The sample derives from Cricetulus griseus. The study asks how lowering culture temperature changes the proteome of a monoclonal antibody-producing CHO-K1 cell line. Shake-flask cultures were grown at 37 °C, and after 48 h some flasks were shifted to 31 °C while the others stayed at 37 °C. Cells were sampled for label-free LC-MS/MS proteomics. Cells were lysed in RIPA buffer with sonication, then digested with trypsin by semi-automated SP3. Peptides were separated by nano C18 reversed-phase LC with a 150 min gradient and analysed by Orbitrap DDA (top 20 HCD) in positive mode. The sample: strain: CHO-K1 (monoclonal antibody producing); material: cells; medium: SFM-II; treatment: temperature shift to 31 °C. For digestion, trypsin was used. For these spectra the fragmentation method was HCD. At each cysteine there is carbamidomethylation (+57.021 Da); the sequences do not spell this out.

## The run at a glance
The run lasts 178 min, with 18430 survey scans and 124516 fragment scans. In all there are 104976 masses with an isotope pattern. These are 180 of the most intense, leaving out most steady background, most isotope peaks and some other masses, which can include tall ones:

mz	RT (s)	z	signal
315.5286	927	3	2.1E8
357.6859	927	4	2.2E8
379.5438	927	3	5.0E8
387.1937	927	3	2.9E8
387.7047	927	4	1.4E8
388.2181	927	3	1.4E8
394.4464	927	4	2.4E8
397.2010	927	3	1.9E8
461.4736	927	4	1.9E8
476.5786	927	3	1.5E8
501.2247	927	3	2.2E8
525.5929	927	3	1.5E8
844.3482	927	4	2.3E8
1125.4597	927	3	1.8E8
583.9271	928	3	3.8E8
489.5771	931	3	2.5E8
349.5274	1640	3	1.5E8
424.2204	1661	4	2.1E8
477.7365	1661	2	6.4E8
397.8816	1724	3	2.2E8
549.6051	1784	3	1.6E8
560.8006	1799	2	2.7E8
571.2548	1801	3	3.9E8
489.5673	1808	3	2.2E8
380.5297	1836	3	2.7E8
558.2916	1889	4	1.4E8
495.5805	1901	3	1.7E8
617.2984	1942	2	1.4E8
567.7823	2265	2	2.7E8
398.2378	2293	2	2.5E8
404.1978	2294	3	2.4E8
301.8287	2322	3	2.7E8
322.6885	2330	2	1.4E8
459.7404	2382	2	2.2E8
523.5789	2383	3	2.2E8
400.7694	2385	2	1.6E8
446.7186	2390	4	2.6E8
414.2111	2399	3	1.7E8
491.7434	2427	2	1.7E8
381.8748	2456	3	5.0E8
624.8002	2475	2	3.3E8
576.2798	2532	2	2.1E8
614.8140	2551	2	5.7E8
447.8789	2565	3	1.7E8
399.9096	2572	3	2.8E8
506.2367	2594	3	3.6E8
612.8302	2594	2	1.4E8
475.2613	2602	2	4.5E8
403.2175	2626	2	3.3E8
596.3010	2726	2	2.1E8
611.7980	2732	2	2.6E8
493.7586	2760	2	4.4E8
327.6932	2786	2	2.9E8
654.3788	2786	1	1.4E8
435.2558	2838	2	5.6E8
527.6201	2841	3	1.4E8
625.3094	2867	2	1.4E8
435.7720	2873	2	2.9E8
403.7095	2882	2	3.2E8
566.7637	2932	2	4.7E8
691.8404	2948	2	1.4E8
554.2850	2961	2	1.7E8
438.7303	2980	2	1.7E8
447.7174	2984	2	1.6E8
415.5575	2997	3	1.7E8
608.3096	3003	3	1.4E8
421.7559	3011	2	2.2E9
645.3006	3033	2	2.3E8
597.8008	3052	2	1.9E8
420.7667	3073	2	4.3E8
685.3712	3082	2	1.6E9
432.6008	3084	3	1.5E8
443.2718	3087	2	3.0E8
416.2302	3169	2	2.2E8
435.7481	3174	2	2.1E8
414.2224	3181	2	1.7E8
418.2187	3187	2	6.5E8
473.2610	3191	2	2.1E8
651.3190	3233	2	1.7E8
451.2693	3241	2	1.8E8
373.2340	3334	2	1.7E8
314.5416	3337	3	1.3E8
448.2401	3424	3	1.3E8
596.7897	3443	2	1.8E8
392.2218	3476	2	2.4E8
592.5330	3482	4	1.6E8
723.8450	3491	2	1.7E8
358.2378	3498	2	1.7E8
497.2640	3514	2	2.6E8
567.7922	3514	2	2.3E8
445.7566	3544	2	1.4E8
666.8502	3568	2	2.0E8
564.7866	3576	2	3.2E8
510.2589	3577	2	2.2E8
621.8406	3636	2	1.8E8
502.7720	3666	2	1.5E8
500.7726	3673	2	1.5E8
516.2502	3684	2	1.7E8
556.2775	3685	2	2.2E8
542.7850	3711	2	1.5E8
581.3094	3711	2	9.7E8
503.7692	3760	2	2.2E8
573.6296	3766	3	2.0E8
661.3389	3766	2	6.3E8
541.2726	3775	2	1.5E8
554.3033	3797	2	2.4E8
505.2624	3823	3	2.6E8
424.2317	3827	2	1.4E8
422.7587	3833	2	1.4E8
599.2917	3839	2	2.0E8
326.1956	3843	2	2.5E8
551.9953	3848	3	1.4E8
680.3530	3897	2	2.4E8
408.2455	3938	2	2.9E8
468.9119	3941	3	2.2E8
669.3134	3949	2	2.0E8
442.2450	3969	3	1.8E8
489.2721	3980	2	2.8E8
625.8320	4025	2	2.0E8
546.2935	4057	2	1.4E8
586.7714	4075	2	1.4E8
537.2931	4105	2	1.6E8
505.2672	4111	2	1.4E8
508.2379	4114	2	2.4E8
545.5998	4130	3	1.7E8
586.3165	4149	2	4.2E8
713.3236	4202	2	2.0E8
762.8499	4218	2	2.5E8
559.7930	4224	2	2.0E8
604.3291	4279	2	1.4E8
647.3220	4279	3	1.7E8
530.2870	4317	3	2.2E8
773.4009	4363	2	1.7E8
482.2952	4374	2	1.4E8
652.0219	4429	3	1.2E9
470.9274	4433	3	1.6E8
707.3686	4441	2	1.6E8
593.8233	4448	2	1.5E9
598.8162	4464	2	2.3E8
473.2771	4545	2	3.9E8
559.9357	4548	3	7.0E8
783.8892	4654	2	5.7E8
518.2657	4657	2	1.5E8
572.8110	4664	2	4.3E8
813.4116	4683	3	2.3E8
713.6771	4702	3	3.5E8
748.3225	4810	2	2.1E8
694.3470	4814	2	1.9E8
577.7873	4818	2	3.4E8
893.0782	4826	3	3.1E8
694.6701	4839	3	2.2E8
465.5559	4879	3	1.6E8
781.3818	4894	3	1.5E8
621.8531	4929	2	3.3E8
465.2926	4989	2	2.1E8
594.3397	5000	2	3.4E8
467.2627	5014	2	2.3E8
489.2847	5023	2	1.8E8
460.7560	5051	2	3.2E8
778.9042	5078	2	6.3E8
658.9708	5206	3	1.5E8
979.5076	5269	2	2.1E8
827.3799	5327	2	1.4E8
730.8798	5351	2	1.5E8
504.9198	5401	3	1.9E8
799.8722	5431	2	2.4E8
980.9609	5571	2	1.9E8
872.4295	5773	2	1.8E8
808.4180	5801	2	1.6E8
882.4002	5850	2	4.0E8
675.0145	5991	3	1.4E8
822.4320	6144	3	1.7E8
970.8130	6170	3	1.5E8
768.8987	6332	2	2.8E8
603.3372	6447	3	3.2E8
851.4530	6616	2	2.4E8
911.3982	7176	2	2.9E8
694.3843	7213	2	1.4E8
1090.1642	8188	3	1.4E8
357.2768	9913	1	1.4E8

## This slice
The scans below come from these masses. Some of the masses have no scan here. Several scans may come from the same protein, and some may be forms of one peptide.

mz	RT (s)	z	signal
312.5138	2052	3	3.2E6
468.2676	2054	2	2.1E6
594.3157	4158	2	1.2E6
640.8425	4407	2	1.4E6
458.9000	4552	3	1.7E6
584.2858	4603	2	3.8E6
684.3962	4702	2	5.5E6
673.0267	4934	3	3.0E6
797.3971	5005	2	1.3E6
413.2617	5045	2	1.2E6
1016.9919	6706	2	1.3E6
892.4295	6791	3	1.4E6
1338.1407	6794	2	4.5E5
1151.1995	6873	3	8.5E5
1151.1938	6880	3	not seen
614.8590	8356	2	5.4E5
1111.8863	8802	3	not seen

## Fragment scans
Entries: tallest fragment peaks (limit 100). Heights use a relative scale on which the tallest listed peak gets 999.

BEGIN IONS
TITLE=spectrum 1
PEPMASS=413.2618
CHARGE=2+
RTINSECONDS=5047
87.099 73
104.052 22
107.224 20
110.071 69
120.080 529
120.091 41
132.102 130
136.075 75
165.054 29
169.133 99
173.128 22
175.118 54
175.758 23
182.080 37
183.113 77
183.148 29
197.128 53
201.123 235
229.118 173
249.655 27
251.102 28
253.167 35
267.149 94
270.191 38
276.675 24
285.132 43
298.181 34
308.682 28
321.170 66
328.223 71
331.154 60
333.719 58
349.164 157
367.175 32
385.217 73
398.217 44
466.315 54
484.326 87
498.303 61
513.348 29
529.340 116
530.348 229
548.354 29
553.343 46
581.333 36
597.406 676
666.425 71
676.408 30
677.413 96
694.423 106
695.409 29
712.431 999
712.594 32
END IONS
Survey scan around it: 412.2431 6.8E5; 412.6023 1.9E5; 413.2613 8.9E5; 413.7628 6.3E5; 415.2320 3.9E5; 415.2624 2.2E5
Candidates, best first:
1) IDLRPVL [0.99]
Protein: Cullin-associated NEDD8-dissociated protein 1 isoform X2 (Cand1, A0A9J7F529)
What each peak is: 132.102 = y1 | 169.133 = internal PV-CO | 197.128 = internal PV | 201.123 = a2 | 229.118 = b2 | 249.655 = b4++ | 270.191 = internal LR | 298.181 = b5++ | 328.223 = y3 | 385.217 = internal DLR | 466.315 = y4-H2O | 484.326 = y4 | 498.303 = b4 | 597.406 = y5 | 666.425 = a6 | 676.408 = b6-H2O | 694.423 = b6 | 695.409 = y6-NH3 | 712.431 = y6

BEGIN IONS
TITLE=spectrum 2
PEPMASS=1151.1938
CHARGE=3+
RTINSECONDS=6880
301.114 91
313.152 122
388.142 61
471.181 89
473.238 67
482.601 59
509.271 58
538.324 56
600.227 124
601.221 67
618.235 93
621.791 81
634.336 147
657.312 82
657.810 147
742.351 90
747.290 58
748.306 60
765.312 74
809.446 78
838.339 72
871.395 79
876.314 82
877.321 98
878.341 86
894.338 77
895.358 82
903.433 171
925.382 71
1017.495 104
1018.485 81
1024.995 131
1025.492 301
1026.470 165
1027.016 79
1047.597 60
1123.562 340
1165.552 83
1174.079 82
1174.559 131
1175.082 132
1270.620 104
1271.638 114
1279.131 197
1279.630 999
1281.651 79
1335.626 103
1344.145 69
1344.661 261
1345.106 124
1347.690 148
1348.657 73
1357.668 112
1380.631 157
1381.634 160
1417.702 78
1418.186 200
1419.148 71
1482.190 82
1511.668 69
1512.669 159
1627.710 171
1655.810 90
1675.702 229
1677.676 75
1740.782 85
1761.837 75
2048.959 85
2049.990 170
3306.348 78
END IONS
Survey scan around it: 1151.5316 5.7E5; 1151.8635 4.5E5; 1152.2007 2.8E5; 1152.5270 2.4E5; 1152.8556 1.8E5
Candidates, best first:
1) DANSTEFEPNTPVPLVIDMPEHN[Deamidated]PGDLGGTMR [0.45]
Protein: CTP synthase (Ctps2, A0A8C2MNL1), if the peptide is right
What each peak is: 301.114 = b3 | 313.152 = internal PNT | 388.142 = b4 | 471.181 = b5-H2O | 509.271 = internal PNTPV | 538.324 = internal PLVID | 600.227 = b6-H2O | 601.221 = b6-NH3 | 618.235 = b6 | 634.336 = y6 | 747.290 = b7-H2O | 748.306 = y14-NH3++ | 765.312 = b7 | 877.321 = b8-NH3 | 894.338 = b8 | 903.433 = y9 | 1025.492 = y19++ | 1123.562 = y21++ | 1165.552 = y22-NH3++ | 1174.079 = y22++ | 1270.620 = y24-H2O++ | 1279.630 = y24++ | 1335.626 = y25-NH3++ | 1344.145 = y25++ | 1381.634 = y13 | 1417.702 = y26++ | 1482.190 = y27++ | 1512.669 = y14 | 1627.710 = y15 | 1740.782 = y16 | 2049.990 = y19

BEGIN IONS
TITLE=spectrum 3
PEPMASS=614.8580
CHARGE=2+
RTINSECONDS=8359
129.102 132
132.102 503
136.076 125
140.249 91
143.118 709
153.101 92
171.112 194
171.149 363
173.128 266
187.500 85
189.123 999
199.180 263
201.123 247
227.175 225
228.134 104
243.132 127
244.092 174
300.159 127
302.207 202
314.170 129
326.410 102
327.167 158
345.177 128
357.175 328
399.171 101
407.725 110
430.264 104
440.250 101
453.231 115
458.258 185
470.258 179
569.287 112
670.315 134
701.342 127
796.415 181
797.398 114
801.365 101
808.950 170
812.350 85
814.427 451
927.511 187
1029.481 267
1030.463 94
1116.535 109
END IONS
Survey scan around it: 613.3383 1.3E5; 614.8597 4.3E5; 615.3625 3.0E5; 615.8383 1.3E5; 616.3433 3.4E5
Candidates, best first:
1) ISGSILNELIGL [0.99]
Protein: Cullin-associated NEDD8-dissociated protein 1 isoform X2 (Cand1, A0A9J7F529)
What each peak is: 132.102 = y1 | 171.112 = y2-H2O | 173.128 = a2 | 189.123 = y2 | 199.180 = internal IL-CO | 201.123 = b2 | 227.175 = internal IL | 228.134 = internal LN | 243.132 = internal EL | 244.092 = internal NE | 302.207 = y3 | 327.167 = b4-H2O | 345.177 = b4 | 357.175 = internal LNE | 430.264 = a5 | 440.250 = b5-H2O | 458.258 = b5 | 470.258 = internal ILNE | 796.415 = b8-H2O | 797.398 = b8-NH3 | 814.427 = b8 | 927.511 = b9

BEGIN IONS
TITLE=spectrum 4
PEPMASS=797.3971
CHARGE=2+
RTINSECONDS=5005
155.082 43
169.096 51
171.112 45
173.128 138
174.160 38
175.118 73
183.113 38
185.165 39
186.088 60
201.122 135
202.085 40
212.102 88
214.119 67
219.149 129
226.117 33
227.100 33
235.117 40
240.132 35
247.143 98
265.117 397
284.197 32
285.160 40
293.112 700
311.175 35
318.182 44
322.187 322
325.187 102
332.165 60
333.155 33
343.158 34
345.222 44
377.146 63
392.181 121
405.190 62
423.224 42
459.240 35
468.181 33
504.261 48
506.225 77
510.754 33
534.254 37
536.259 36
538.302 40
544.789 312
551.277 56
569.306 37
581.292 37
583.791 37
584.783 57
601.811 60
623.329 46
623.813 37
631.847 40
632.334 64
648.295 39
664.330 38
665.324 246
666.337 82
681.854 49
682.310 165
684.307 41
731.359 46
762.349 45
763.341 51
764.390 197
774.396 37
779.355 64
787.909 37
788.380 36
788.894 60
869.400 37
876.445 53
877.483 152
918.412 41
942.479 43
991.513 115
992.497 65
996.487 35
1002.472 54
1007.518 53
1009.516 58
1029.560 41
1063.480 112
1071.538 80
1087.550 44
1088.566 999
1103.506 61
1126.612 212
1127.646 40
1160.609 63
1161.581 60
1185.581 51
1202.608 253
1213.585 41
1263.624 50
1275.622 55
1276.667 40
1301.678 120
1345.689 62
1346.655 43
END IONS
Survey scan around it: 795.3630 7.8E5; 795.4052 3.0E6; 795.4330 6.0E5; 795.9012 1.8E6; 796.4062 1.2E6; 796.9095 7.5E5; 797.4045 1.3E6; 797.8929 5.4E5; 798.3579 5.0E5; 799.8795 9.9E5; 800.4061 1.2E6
Candidates, best first:
1) YEVNPNLVNQFEK [0.99]
Protein: CTP synthase (Ctps2, A0A8C2MNL1)
What each peak is: 212.102 = internal NP | 214.119 = internal VN | 265.117 = a2 | 293.112 = b2 | 325.187 = internal PNL | 343.158 = internal EVN | 392.181 = b3 | 423.224 = y3 | 506.225 = b4 | 534.254 = y4-NH3 | 544.789 = y9++ | 551.277 = y4 | 601.811 = y10++ | 648.295 = y5-NH3 | 665.324 = y5 | 764.390 = y6 | 788.380 = parent-H2O++ | 788.894 = parent-NH3++ | 877.483 = y7 | 991.513 = y8 | 1071.538 = y9-NH3 | 1088.566 = y9 | 1185.581 = y10-NH3 | 1202.608 = y10 | 1301.678 = y11

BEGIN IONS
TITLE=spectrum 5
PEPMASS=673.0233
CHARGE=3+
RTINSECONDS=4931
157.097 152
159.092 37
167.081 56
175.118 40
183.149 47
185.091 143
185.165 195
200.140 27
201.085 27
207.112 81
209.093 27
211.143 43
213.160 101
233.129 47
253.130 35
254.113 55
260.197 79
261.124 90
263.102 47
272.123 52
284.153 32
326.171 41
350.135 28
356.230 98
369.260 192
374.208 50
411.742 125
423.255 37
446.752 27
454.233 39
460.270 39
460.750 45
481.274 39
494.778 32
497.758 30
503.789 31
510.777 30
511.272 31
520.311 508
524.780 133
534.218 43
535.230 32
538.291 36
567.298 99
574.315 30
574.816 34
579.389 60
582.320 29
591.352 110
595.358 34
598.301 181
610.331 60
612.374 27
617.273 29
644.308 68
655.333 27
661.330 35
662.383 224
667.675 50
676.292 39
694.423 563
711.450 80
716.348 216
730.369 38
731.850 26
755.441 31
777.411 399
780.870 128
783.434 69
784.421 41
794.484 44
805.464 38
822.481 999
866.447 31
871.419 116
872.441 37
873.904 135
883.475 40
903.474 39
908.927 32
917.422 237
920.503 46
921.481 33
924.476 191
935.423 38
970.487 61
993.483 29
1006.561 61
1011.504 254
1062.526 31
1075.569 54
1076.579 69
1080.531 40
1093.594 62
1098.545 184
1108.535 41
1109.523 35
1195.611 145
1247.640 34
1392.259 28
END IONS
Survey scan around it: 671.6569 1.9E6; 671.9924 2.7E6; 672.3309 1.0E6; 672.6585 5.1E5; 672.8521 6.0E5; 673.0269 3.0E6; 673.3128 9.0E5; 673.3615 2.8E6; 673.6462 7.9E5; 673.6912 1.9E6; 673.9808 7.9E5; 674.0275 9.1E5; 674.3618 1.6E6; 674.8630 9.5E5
Candidates, best first:
1) VIRPLDQPSSFDAAPYIK [0.99]
Protein: Cullin-associated NEDD8-dissociated protein 1 isoform X2 (Cand1, A0A9J7F529)
What each peak is: 157.097 = internal PS-CO | 167.081 = internal PS-H2O | 183.149 = internal PL-CO | 185.091 = internal PS | 185.165 = a2 | 211.143 = internal PL | 213.160 = b2 | 233.129 = internal PY-CO | 254.113 = internal PSS-H2O | 260.197 = y2 | 261.124 = internal PY | 263.102 = internal FD | 272.123 = internal PSS | 326.171 = internal PLD | 350.135 = internal SFD | 369.260 = b3 | 374.208 = internal PYI | 411.742 = b7++ | 423.255 = y3 | 454.233 = y8-NH3++ | 460.270 = b8++ | 494.778 = b9-H2O++ | 503.789 = b9++ | 520.311 = y4 | 534.218 = internal PSSFD | 538.291 = b10-H2O++ | 574.315 = y5-NH3 | 579.389 = b5 | 591.352 = y5 | 598.301 = y11++ | 662.383 = y6 | 694.423 = b6 | 777.411 = y7 | 794.484 = a7 | 805.464 = b7-NH3 | 822.481 = b7 | 924.476 = y8 | 1006.561 = b9 | 1011.504 = y9 | 1075.569 = b10-H2O | 1076.579 = b10-NH3 | 1080.531 = y10-H2O | 1093.594 = b10 | 1098.545 = y10 | 1195.611 = y11

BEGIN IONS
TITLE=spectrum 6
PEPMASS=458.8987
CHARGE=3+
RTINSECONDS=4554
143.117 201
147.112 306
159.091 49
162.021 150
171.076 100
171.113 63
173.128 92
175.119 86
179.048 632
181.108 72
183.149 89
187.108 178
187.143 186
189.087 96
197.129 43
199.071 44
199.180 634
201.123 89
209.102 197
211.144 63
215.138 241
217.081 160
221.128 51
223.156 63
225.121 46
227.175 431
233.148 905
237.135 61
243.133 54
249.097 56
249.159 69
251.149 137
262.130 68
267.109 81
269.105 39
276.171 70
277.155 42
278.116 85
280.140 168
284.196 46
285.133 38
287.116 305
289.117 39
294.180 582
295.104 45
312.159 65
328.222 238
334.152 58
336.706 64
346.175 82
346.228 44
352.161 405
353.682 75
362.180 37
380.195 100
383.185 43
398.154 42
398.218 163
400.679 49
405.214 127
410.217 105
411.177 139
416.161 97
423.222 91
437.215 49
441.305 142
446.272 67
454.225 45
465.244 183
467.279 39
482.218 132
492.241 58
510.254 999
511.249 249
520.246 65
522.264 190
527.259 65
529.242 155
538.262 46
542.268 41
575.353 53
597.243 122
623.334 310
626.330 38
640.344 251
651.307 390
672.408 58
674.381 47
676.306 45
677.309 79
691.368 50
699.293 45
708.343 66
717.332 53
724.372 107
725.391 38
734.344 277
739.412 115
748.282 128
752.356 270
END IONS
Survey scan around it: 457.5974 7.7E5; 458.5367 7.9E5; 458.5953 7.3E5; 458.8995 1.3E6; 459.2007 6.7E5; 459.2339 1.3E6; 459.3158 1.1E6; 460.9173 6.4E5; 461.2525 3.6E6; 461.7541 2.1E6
Candidates, best first:
1) DVHLGETLSEFK [0.99]
Protein: Ubiquitin carboxyl-terminal hydrolase (Uchl5, G3HUN1)
What each peak is: 147.112 = y1 | 187.108 = a2 | 276.171 = y2-H2O | 277.155 = y2-NH3 | 294.180 = y2 | 334.152 = b3-H2O | 352.161 = b3 | 405.214 = y3-H2O | 423.222 = y3 | 437.215 = internal HLGE | 465.244 = b4 | 492.241 = y4-H2O | 510.254 = y4 | 522.264 = b5 | 623.334 = y5 | 651.307 = b6 | 734.344 = b7-H2O | 752.356 = b7

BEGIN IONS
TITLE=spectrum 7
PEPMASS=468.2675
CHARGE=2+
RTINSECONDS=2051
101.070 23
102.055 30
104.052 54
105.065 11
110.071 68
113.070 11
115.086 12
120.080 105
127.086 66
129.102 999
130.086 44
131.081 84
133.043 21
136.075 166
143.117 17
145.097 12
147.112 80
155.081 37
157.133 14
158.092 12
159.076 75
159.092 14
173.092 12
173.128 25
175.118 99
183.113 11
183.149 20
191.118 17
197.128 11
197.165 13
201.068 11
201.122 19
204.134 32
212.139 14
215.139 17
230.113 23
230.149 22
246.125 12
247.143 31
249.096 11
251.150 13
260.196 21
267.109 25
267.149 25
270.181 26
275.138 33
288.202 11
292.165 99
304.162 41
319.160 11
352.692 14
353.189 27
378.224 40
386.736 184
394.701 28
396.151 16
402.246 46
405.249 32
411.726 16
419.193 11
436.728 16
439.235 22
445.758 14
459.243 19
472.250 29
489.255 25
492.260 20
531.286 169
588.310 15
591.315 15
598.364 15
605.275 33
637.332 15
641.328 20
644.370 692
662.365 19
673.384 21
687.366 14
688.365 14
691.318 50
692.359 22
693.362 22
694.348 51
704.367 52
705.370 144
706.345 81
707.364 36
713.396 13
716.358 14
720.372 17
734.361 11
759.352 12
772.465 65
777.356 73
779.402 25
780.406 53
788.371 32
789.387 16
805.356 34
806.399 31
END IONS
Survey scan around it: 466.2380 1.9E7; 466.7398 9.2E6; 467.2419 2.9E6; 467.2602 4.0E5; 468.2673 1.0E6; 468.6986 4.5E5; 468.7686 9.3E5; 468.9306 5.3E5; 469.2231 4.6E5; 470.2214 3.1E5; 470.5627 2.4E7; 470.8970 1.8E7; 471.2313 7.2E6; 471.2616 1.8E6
Candidates, best first:
1) YKIENIR [0.99]
Protein: Ubiquitin carboxyl-terminal hydrolase (Uchl5, G3HUN1)
What each peak is: 102.055 = imm(E) | 136.075 = imm(Y) | 158.092 = y1-NH3 | 175.118 = y1 | 275.138 = b2-NH3 | 288.202 = y2 | 292.165 = b2 | 378.224 = y6-NH3++ | 386.736 = y6++ | 402.246 = y3 | 405.249 = b3 | 531.286 = y4 | 644.370 = y5 | 772.465 = y6

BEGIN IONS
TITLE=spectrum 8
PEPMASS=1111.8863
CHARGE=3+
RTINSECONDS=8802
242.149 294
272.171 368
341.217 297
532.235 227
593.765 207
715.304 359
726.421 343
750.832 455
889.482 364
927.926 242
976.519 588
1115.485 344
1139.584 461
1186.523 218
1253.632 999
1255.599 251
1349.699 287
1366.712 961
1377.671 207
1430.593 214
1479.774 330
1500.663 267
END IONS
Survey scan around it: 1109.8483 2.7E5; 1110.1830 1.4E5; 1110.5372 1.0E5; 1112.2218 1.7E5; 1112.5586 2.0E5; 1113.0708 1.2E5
Candidates, best first:
1) IAMESPDEEIANEAIQLIINYSYINLNPR [0.90]
Protein: Ubiquitin carboxyl-terminal hydrolase 24 (Usp24, A0A9J7GRV1)
What each peak is: 242.149 = internal IQ | 272.171 = y2 | 341.217 = internal IIN | 532.235 = b5 | 726.421 = y6 | 889.482 = y7 | 976.519 = y8 | 1115.485 = b10 | 1139.584 = y9 | 1186.523 = b11 | 1253.632 = y10 | 1349.699 = y11-NH3 | 1366.712 = y11 | 1479.774 = y12 | 1500.663 = b14

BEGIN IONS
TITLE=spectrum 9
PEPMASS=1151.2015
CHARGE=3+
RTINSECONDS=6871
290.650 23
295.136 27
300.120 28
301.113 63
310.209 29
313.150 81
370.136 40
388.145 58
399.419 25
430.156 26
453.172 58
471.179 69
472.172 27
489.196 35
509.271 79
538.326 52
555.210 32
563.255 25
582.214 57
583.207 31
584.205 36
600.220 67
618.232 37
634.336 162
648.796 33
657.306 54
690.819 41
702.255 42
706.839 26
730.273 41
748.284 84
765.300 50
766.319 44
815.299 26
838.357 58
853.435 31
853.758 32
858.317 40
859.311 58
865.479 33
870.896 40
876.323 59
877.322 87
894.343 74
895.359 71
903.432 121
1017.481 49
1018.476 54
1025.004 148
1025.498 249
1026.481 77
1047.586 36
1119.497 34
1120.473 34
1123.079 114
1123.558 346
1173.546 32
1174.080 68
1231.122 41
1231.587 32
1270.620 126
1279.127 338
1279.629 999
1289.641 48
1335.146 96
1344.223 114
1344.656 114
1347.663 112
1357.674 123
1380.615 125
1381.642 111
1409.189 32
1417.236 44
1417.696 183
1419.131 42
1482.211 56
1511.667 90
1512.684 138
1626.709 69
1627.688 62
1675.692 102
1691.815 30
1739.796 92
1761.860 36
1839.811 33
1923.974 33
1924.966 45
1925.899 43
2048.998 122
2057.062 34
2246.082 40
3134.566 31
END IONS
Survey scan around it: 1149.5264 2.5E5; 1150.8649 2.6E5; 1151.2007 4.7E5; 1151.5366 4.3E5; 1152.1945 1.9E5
Candidates, best first: no reliable match

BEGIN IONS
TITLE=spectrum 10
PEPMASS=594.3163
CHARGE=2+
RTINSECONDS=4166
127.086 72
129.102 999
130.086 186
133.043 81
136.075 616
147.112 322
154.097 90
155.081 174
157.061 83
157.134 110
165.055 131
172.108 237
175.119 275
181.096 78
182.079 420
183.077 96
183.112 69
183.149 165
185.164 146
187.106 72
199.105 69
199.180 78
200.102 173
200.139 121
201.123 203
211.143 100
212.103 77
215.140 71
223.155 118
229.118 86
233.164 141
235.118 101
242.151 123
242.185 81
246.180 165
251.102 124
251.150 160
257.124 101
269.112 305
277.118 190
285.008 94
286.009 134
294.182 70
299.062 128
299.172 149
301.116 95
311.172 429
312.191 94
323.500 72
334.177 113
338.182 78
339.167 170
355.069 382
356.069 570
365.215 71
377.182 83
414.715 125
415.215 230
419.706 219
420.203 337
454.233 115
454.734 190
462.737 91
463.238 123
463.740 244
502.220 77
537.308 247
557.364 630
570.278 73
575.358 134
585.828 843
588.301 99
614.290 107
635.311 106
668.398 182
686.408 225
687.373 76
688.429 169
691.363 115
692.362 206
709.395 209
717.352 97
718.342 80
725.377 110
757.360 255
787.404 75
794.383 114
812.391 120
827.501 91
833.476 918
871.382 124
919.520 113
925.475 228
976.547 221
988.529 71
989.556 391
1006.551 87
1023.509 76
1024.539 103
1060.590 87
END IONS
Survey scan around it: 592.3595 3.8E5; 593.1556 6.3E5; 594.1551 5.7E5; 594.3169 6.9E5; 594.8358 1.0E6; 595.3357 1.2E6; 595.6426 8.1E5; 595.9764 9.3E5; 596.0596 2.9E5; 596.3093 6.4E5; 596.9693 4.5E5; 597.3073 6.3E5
Candidates, best first:
1) LKGYLISGSSY [0.70]
Protein: Cullin-associated NEDD8-dissociated protein 1 isoform X2 (Cand1, A0A9J7F529), if the peptide is right
What each peak is: 136.075 = imm(Y) | 182.079 = y1 | 242.185 = b2 | 251.102 = y2-H2O | 269.112 = y2 | 575.358 = b5 | 688.429 = b6 | 919.520 = b9 | 988.529 = b10-H2O | 1006.551 = b10

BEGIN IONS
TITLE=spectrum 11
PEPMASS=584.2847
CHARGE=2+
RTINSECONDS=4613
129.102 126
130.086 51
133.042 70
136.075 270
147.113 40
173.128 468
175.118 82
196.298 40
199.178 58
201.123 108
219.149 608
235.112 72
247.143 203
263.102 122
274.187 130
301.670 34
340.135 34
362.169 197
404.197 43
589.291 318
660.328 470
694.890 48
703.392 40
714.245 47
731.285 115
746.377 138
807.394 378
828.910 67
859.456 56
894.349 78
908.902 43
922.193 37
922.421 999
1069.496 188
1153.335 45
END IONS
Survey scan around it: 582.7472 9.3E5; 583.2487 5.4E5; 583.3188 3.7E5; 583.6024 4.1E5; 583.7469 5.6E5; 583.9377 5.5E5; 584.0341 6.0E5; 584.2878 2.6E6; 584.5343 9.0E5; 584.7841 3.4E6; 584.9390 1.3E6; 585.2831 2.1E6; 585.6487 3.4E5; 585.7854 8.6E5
Candidates, best first: none found

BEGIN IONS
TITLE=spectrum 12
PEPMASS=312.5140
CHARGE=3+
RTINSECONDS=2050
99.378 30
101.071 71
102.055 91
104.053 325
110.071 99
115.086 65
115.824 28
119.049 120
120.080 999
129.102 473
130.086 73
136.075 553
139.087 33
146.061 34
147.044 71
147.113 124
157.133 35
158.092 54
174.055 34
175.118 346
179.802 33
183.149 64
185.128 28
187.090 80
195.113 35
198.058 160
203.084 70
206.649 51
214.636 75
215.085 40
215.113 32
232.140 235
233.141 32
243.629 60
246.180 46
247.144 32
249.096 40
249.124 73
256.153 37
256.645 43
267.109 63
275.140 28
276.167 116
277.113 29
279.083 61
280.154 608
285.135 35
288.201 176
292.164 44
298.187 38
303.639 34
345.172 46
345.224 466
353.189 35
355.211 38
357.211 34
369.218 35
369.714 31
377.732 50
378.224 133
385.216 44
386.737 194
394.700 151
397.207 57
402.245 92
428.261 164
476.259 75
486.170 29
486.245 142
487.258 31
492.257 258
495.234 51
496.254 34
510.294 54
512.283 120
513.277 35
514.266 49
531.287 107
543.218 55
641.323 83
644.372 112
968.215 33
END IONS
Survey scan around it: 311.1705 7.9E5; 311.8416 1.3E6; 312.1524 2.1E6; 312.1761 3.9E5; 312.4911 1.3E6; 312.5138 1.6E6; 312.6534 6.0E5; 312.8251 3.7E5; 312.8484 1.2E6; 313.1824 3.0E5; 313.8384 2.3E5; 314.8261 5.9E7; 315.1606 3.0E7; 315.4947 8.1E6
The same neutral mass as scan 7, in a different charge state and at about the same time. The peaks in common include scan 7's b2, y1, y2, y3, y4, y5 and y6++.
Candidates, best first:
1) YKIENIR [0.99]
Protein: Ubiquitin carboxyl-terminal hydrolase (Uchl5, G3HUN1)
What each peak is: 102.055 = imm(E) | 136.075 = imm(Y) | 158.092 = y1-NH3 | 175.118 = y1 | 275.140 = b2-NH3 | 288.201 = y2 | 292.164 = b2 | 377.732 = y6-H2O++ | 378.224 = y6-NH3++ | 385.216 = y3-NH3 | 386.737 = y6++ | 402.245 = y3 | 513.277 = y4-H2O | 531.287 = y4 | 644.372 = y5

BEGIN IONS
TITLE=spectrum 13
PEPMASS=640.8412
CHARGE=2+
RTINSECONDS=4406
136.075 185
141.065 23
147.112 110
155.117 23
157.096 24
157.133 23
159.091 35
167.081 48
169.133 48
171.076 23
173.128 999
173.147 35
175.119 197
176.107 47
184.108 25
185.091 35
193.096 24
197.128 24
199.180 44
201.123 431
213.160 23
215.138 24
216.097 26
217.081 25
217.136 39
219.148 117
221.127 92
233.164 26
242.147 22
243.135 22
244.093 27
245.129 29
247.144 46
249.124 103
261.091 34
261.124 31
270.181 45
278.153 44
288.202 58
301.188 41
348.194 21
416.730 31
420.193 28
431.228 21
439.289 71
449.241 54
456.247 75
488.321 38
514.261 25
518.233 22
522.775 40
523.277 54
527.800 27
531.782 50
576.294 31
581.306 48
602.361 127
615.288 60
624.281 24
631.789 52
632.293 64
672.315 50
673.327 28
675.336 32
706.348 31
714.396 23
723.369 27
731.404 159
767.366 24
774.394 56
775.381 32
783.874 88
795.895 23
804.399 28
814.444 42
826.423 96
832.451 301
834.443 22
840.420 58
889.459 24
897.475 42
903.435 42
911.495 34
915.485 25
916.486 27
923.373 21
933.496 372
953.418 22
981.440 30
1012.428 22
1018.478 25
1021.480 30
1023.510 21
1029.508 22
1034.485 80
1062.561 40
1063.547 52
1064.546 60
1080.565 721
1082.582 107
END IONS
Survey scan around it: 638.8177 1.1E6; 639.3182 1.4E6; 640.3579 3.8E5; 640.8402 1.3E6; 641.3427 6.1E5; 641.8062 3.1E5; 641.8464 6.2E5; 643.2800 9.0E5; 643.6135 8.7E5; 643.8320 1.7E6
Candidates, best first:
1) TVFTTENSILR [0.99]
Protein: CTP synthase (Ctps2, A0A8C2MNL1)
What each peak is: 173.128 = a2 | 175.119 = y1 | 201.123 = b2 | 216.097 = internal EN-CO | 219.148 = internal VF-CO | 221.127 = internal FT-CO | 244.093 = internal EN | 247.144 = internal VF | 249.124 = internal FT | 288.202 = y2 | 348.194 = b3 | 416.730 = y7++ | 431.228 = b4-H2O | 449.241 = b4 | 488.321 = y4 | 531.782 = y9-H2O++ | 602.361 = y5 | 731.404 = y6 | 814.444 = y7-H2O | 832.451 = y7 | 915.485 = y8-H2O | 916.486 = y8-H2O isotope | 933.496 = y8 | 1062.561 = y9-H2O | 1063.547 = y9-NH3 | 1064.546 = y9-NH3 isotope | 1080.565 = y9

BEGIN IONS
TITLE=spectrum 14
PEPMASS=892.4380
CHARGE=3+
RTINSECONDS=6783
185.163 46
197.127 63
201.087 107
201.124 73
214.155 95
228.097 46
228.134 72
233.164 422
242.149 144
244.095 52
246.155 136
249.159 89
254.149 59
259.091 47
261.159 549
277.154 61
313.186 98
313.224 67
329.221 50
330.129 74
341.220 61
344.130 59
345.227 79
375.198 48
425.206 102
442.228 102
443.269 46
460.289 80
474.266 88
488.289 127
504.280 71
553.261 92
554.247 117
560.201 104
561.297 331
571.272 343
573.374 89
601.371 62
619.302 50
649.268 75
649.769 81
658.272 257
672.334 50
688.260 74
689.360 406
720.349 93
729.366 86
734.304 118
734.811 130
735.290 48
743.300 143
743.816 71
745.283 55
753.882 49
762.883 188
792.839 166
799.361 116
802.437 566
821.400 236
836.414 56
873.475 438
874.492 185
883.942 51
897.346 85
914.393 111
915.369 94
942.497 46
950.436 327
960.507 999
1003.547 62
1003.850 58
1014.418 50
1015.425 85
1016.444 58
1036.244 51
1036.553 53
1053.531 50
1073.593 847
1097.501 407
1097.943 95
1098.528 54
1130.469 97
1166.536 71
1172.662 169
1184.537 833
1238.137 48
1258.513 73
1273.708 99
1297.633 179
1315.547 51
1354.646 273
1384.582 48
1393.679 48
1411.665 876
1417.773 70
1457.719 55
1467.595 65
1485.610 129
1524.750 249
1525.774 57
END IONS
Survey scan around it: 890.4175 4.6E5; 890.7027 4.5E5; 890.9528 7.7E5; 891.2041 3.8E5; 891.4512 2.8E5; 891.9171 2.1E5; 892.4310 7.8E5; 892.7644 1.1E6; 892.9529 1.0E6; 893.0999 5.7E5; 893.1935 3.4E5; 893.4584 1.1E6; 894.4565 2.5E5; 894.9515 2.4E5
Candidates, best first:
1) QLAEEPMDTDQGSTVLSAIQSEVAR [0.90]
Protein: a variant or close relative of Ubiquitin carboxyl-terminal hydrolase (Uchl5, G3HUN1)
What each peak is: 201.087 = internal AE | 201.124 = internal TV | 214.155 = a2 | 242.149 = b2 | 246.155 = y2 | 259.091 = internal EE | 313.186 = b3 | 330.129 = internal AEE | 344.130 = internal PMD | 345.227 = y3 | 425.206 = b4-NH3 | 442.228 = b4 | 474.266 = y4 | 553.261 = b5-H2O | 554.247 = b5-NH3 | 560.201 = internal PMDTD | 561.297 = y5 | 571.272 = b5 | 672.334 = y6-NH3 | 688.260 = internal PMDTDQ | 689.360 = y6 | 799.361 = b7 | 802.437 = y7 | 873.475 = y8 | 914.393 = b8 | 942.497 = y9-H2O | 960.507 = y9 | 1015.425 = b9 | 1073.593 = y10 | 1130.469 = b10 | 1172.662 = y11 | 1258.513 = b11 | 1273.708 = y12 | 1315.547 = b12 | 1417.773 = y14 | 1485.610 = b14-H2O
Probable second peptide in the scan: LFIGGLSFETTDESLR (2+), giving 261.159 = b2 | 488.289 = b5 | 504.280 = y4 | 601.371 = b6 | 619.302 = y5 | 720.349 = y6 | 821.400 = y7 | 950.436 = y8 | 1097.501 = y9 | 1184.537 = y10 | 1354.646 = y12 | 1411.665 = y13 | 1524.750 = y14

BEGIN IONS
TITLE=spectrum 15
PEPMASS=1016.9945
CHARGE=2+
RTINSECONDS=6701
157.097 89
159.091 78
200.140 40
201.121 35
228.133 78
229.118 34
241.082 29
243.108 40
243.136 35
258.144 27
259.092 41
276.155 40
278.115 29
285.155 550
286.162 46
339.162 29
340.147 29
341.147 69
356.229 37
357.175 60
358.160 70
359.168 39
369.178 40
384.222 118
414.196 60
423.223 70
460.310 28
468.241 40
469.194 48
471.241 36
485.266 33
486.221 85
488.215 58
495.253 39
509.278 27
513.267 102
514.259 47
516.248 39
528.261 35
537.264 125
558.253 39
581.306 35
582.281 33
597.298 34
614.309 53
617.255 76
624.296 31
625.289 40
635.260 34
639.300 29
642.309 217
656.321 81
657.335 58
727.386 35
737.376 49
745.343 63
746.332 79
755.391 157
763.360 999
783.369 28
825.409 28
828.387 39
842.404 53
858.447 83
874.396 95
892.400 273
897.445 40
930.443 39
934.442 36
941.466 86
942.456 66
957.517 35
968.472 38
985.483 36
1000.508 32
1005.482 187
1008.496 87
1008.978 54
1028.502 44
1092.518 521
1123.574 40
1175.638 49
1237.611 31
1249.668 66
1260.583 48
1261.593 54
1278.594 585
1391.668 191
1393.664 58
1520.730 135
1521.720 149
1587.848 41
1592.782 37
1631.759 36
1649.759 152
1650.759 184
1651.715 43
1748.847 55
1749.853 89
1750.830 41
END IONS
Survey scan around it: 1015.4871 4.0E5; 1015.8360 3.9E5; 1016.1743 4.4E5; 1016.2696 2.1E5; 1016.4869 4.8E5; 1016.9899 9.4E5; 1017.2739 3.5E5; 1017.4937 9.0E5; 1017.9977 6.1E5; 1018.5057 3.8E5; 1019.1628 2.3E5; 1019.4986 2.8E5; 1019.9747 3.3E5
Candidates, best first:
1) GVQVEEIWSLEPENFEK [0.99]
Protein: Ubiquitin carboxyl-terminal hydrolase (Uchl5, G3HUN1)
What each peak is: 157.097 = b2 | 159.091 = imm(W) | 200.140 = internal VQ-CO | 201.121 = internal SL | 228.133 = internal VQ | 229.118 = internal VE | 241.082 = internal EE-H2O | 243.136 = internal EI | 258.144 = y2-H2O | 259.092 = internal EE | 276.155 = y2 | 285.155 = b3 | 340.147 = internal VEE-H2O | 341.147 = internal PEN | 356.229 = a4 | 357.175 = internal QVE | 358.160 = internal VEE | 384.222 = b4 | 423.223 = y3 | 471.241 = internal VEEI | 486.221 = internal QVEE | 488.215 = internal PENF | 495.253 = b5-H2O | 513.267 = b5 | 537.264 = y4 | 558.253 = internal EEIW | 614.309 = a6 | 617.255 = internal PENFE | 624.296 = b6-H2O | 625.289 = b6-NH3 | 642.309 = b6 | 737.376 = b7-H2O | 745.343 = y6-H2O | 746.332 = y6-NH3 | 755.391 = b7 | 763.360 = y6 | 874.396 = y7-H2O | 892.400 = y7 | 930.443 = y15-NH3++ | 941.466 = b8 | 1000.508 = a9 | 1005.482 = y8 | 1028.502 = b9 | 1092.518 = y9 | 1123.574 = b10-H2O | 1260.583 = y10-H2O | 1261.593 = y10-H2O isotope | 1278.594 = y10 | 1391.668 = y11 | 1520.730 = y12 | 1631.759 = y13-H2O | 1649.759 = y13 | 1650.759 = y13 isotope | 1748.847 = y14 | 1749.853 = y14 isotope

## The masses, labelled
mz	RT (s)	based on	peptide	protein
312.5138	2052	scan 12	YKIENIR	Uchl5
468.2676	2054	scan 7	YKIENIR	Uchl5
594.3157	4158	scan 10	LKGYLISGSSY (uncertain)	Cand1, if the peptide is right
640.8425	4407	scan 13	TVFTTENSILR	Ctps2
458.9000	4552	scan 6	DVHLGETLSEFK	Uchl5
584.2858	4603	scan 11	unlabelled	-
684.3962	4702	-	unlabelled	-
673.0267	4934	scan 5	VIRPLDQPSSFDAAPYIK	Cand1
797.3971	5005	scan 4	YEVNPNLVNQFEK	Ctps2
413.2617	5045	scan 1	IDLRPVL	Cand1
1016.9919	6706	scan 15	GVQVEEIWSLEPENFEK	Uchl5
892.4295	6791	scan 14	QLAEEPMDTDQGSTVLSAIQSEVAR	a variant or close relative of Uchl5
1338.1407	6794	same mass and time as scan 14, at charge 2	QLAEEPMDTDQGSTVLSAIQSEVAR	a variant or close relative of Uchl5
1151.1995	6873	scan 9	unlabelled	-
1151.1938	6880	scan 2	DANSTEFEPNTPVPLVIDMPEHN[Deamidated]PGDLGGTMR (only a guess)	Ctps2, if the peptide is right
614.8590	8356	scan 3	ISGSILNELIGL	Cand1
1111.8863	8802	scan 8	IAMESPDEEIANEAIQLIINYSYINLNPR	Usp24

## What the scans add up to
- Scans 1, 3 and 5: 3 peptides of Cullin-associated NEDD8-dissociated protein 1 isoform X2 (Cand1, A0A9J7F529). These scans cover residues 549-566, 642-648 and 730-741 of its 1230 residues. Scan 10 may belong here too.
- Scans 4 and 13: 2 peptides of CTP synthase (Ctps2, A0A8C2MNL1). These scans cover residues 455-465 and 482-494 of its 586 residues. Scan 2 may belong here too.
- Scans 6, 7, 12, 14 and 15: 4 peptides of Ubiquitin carboxyl-terminal hydrolase (Uchl5, G3HUN1) or of its close relatives.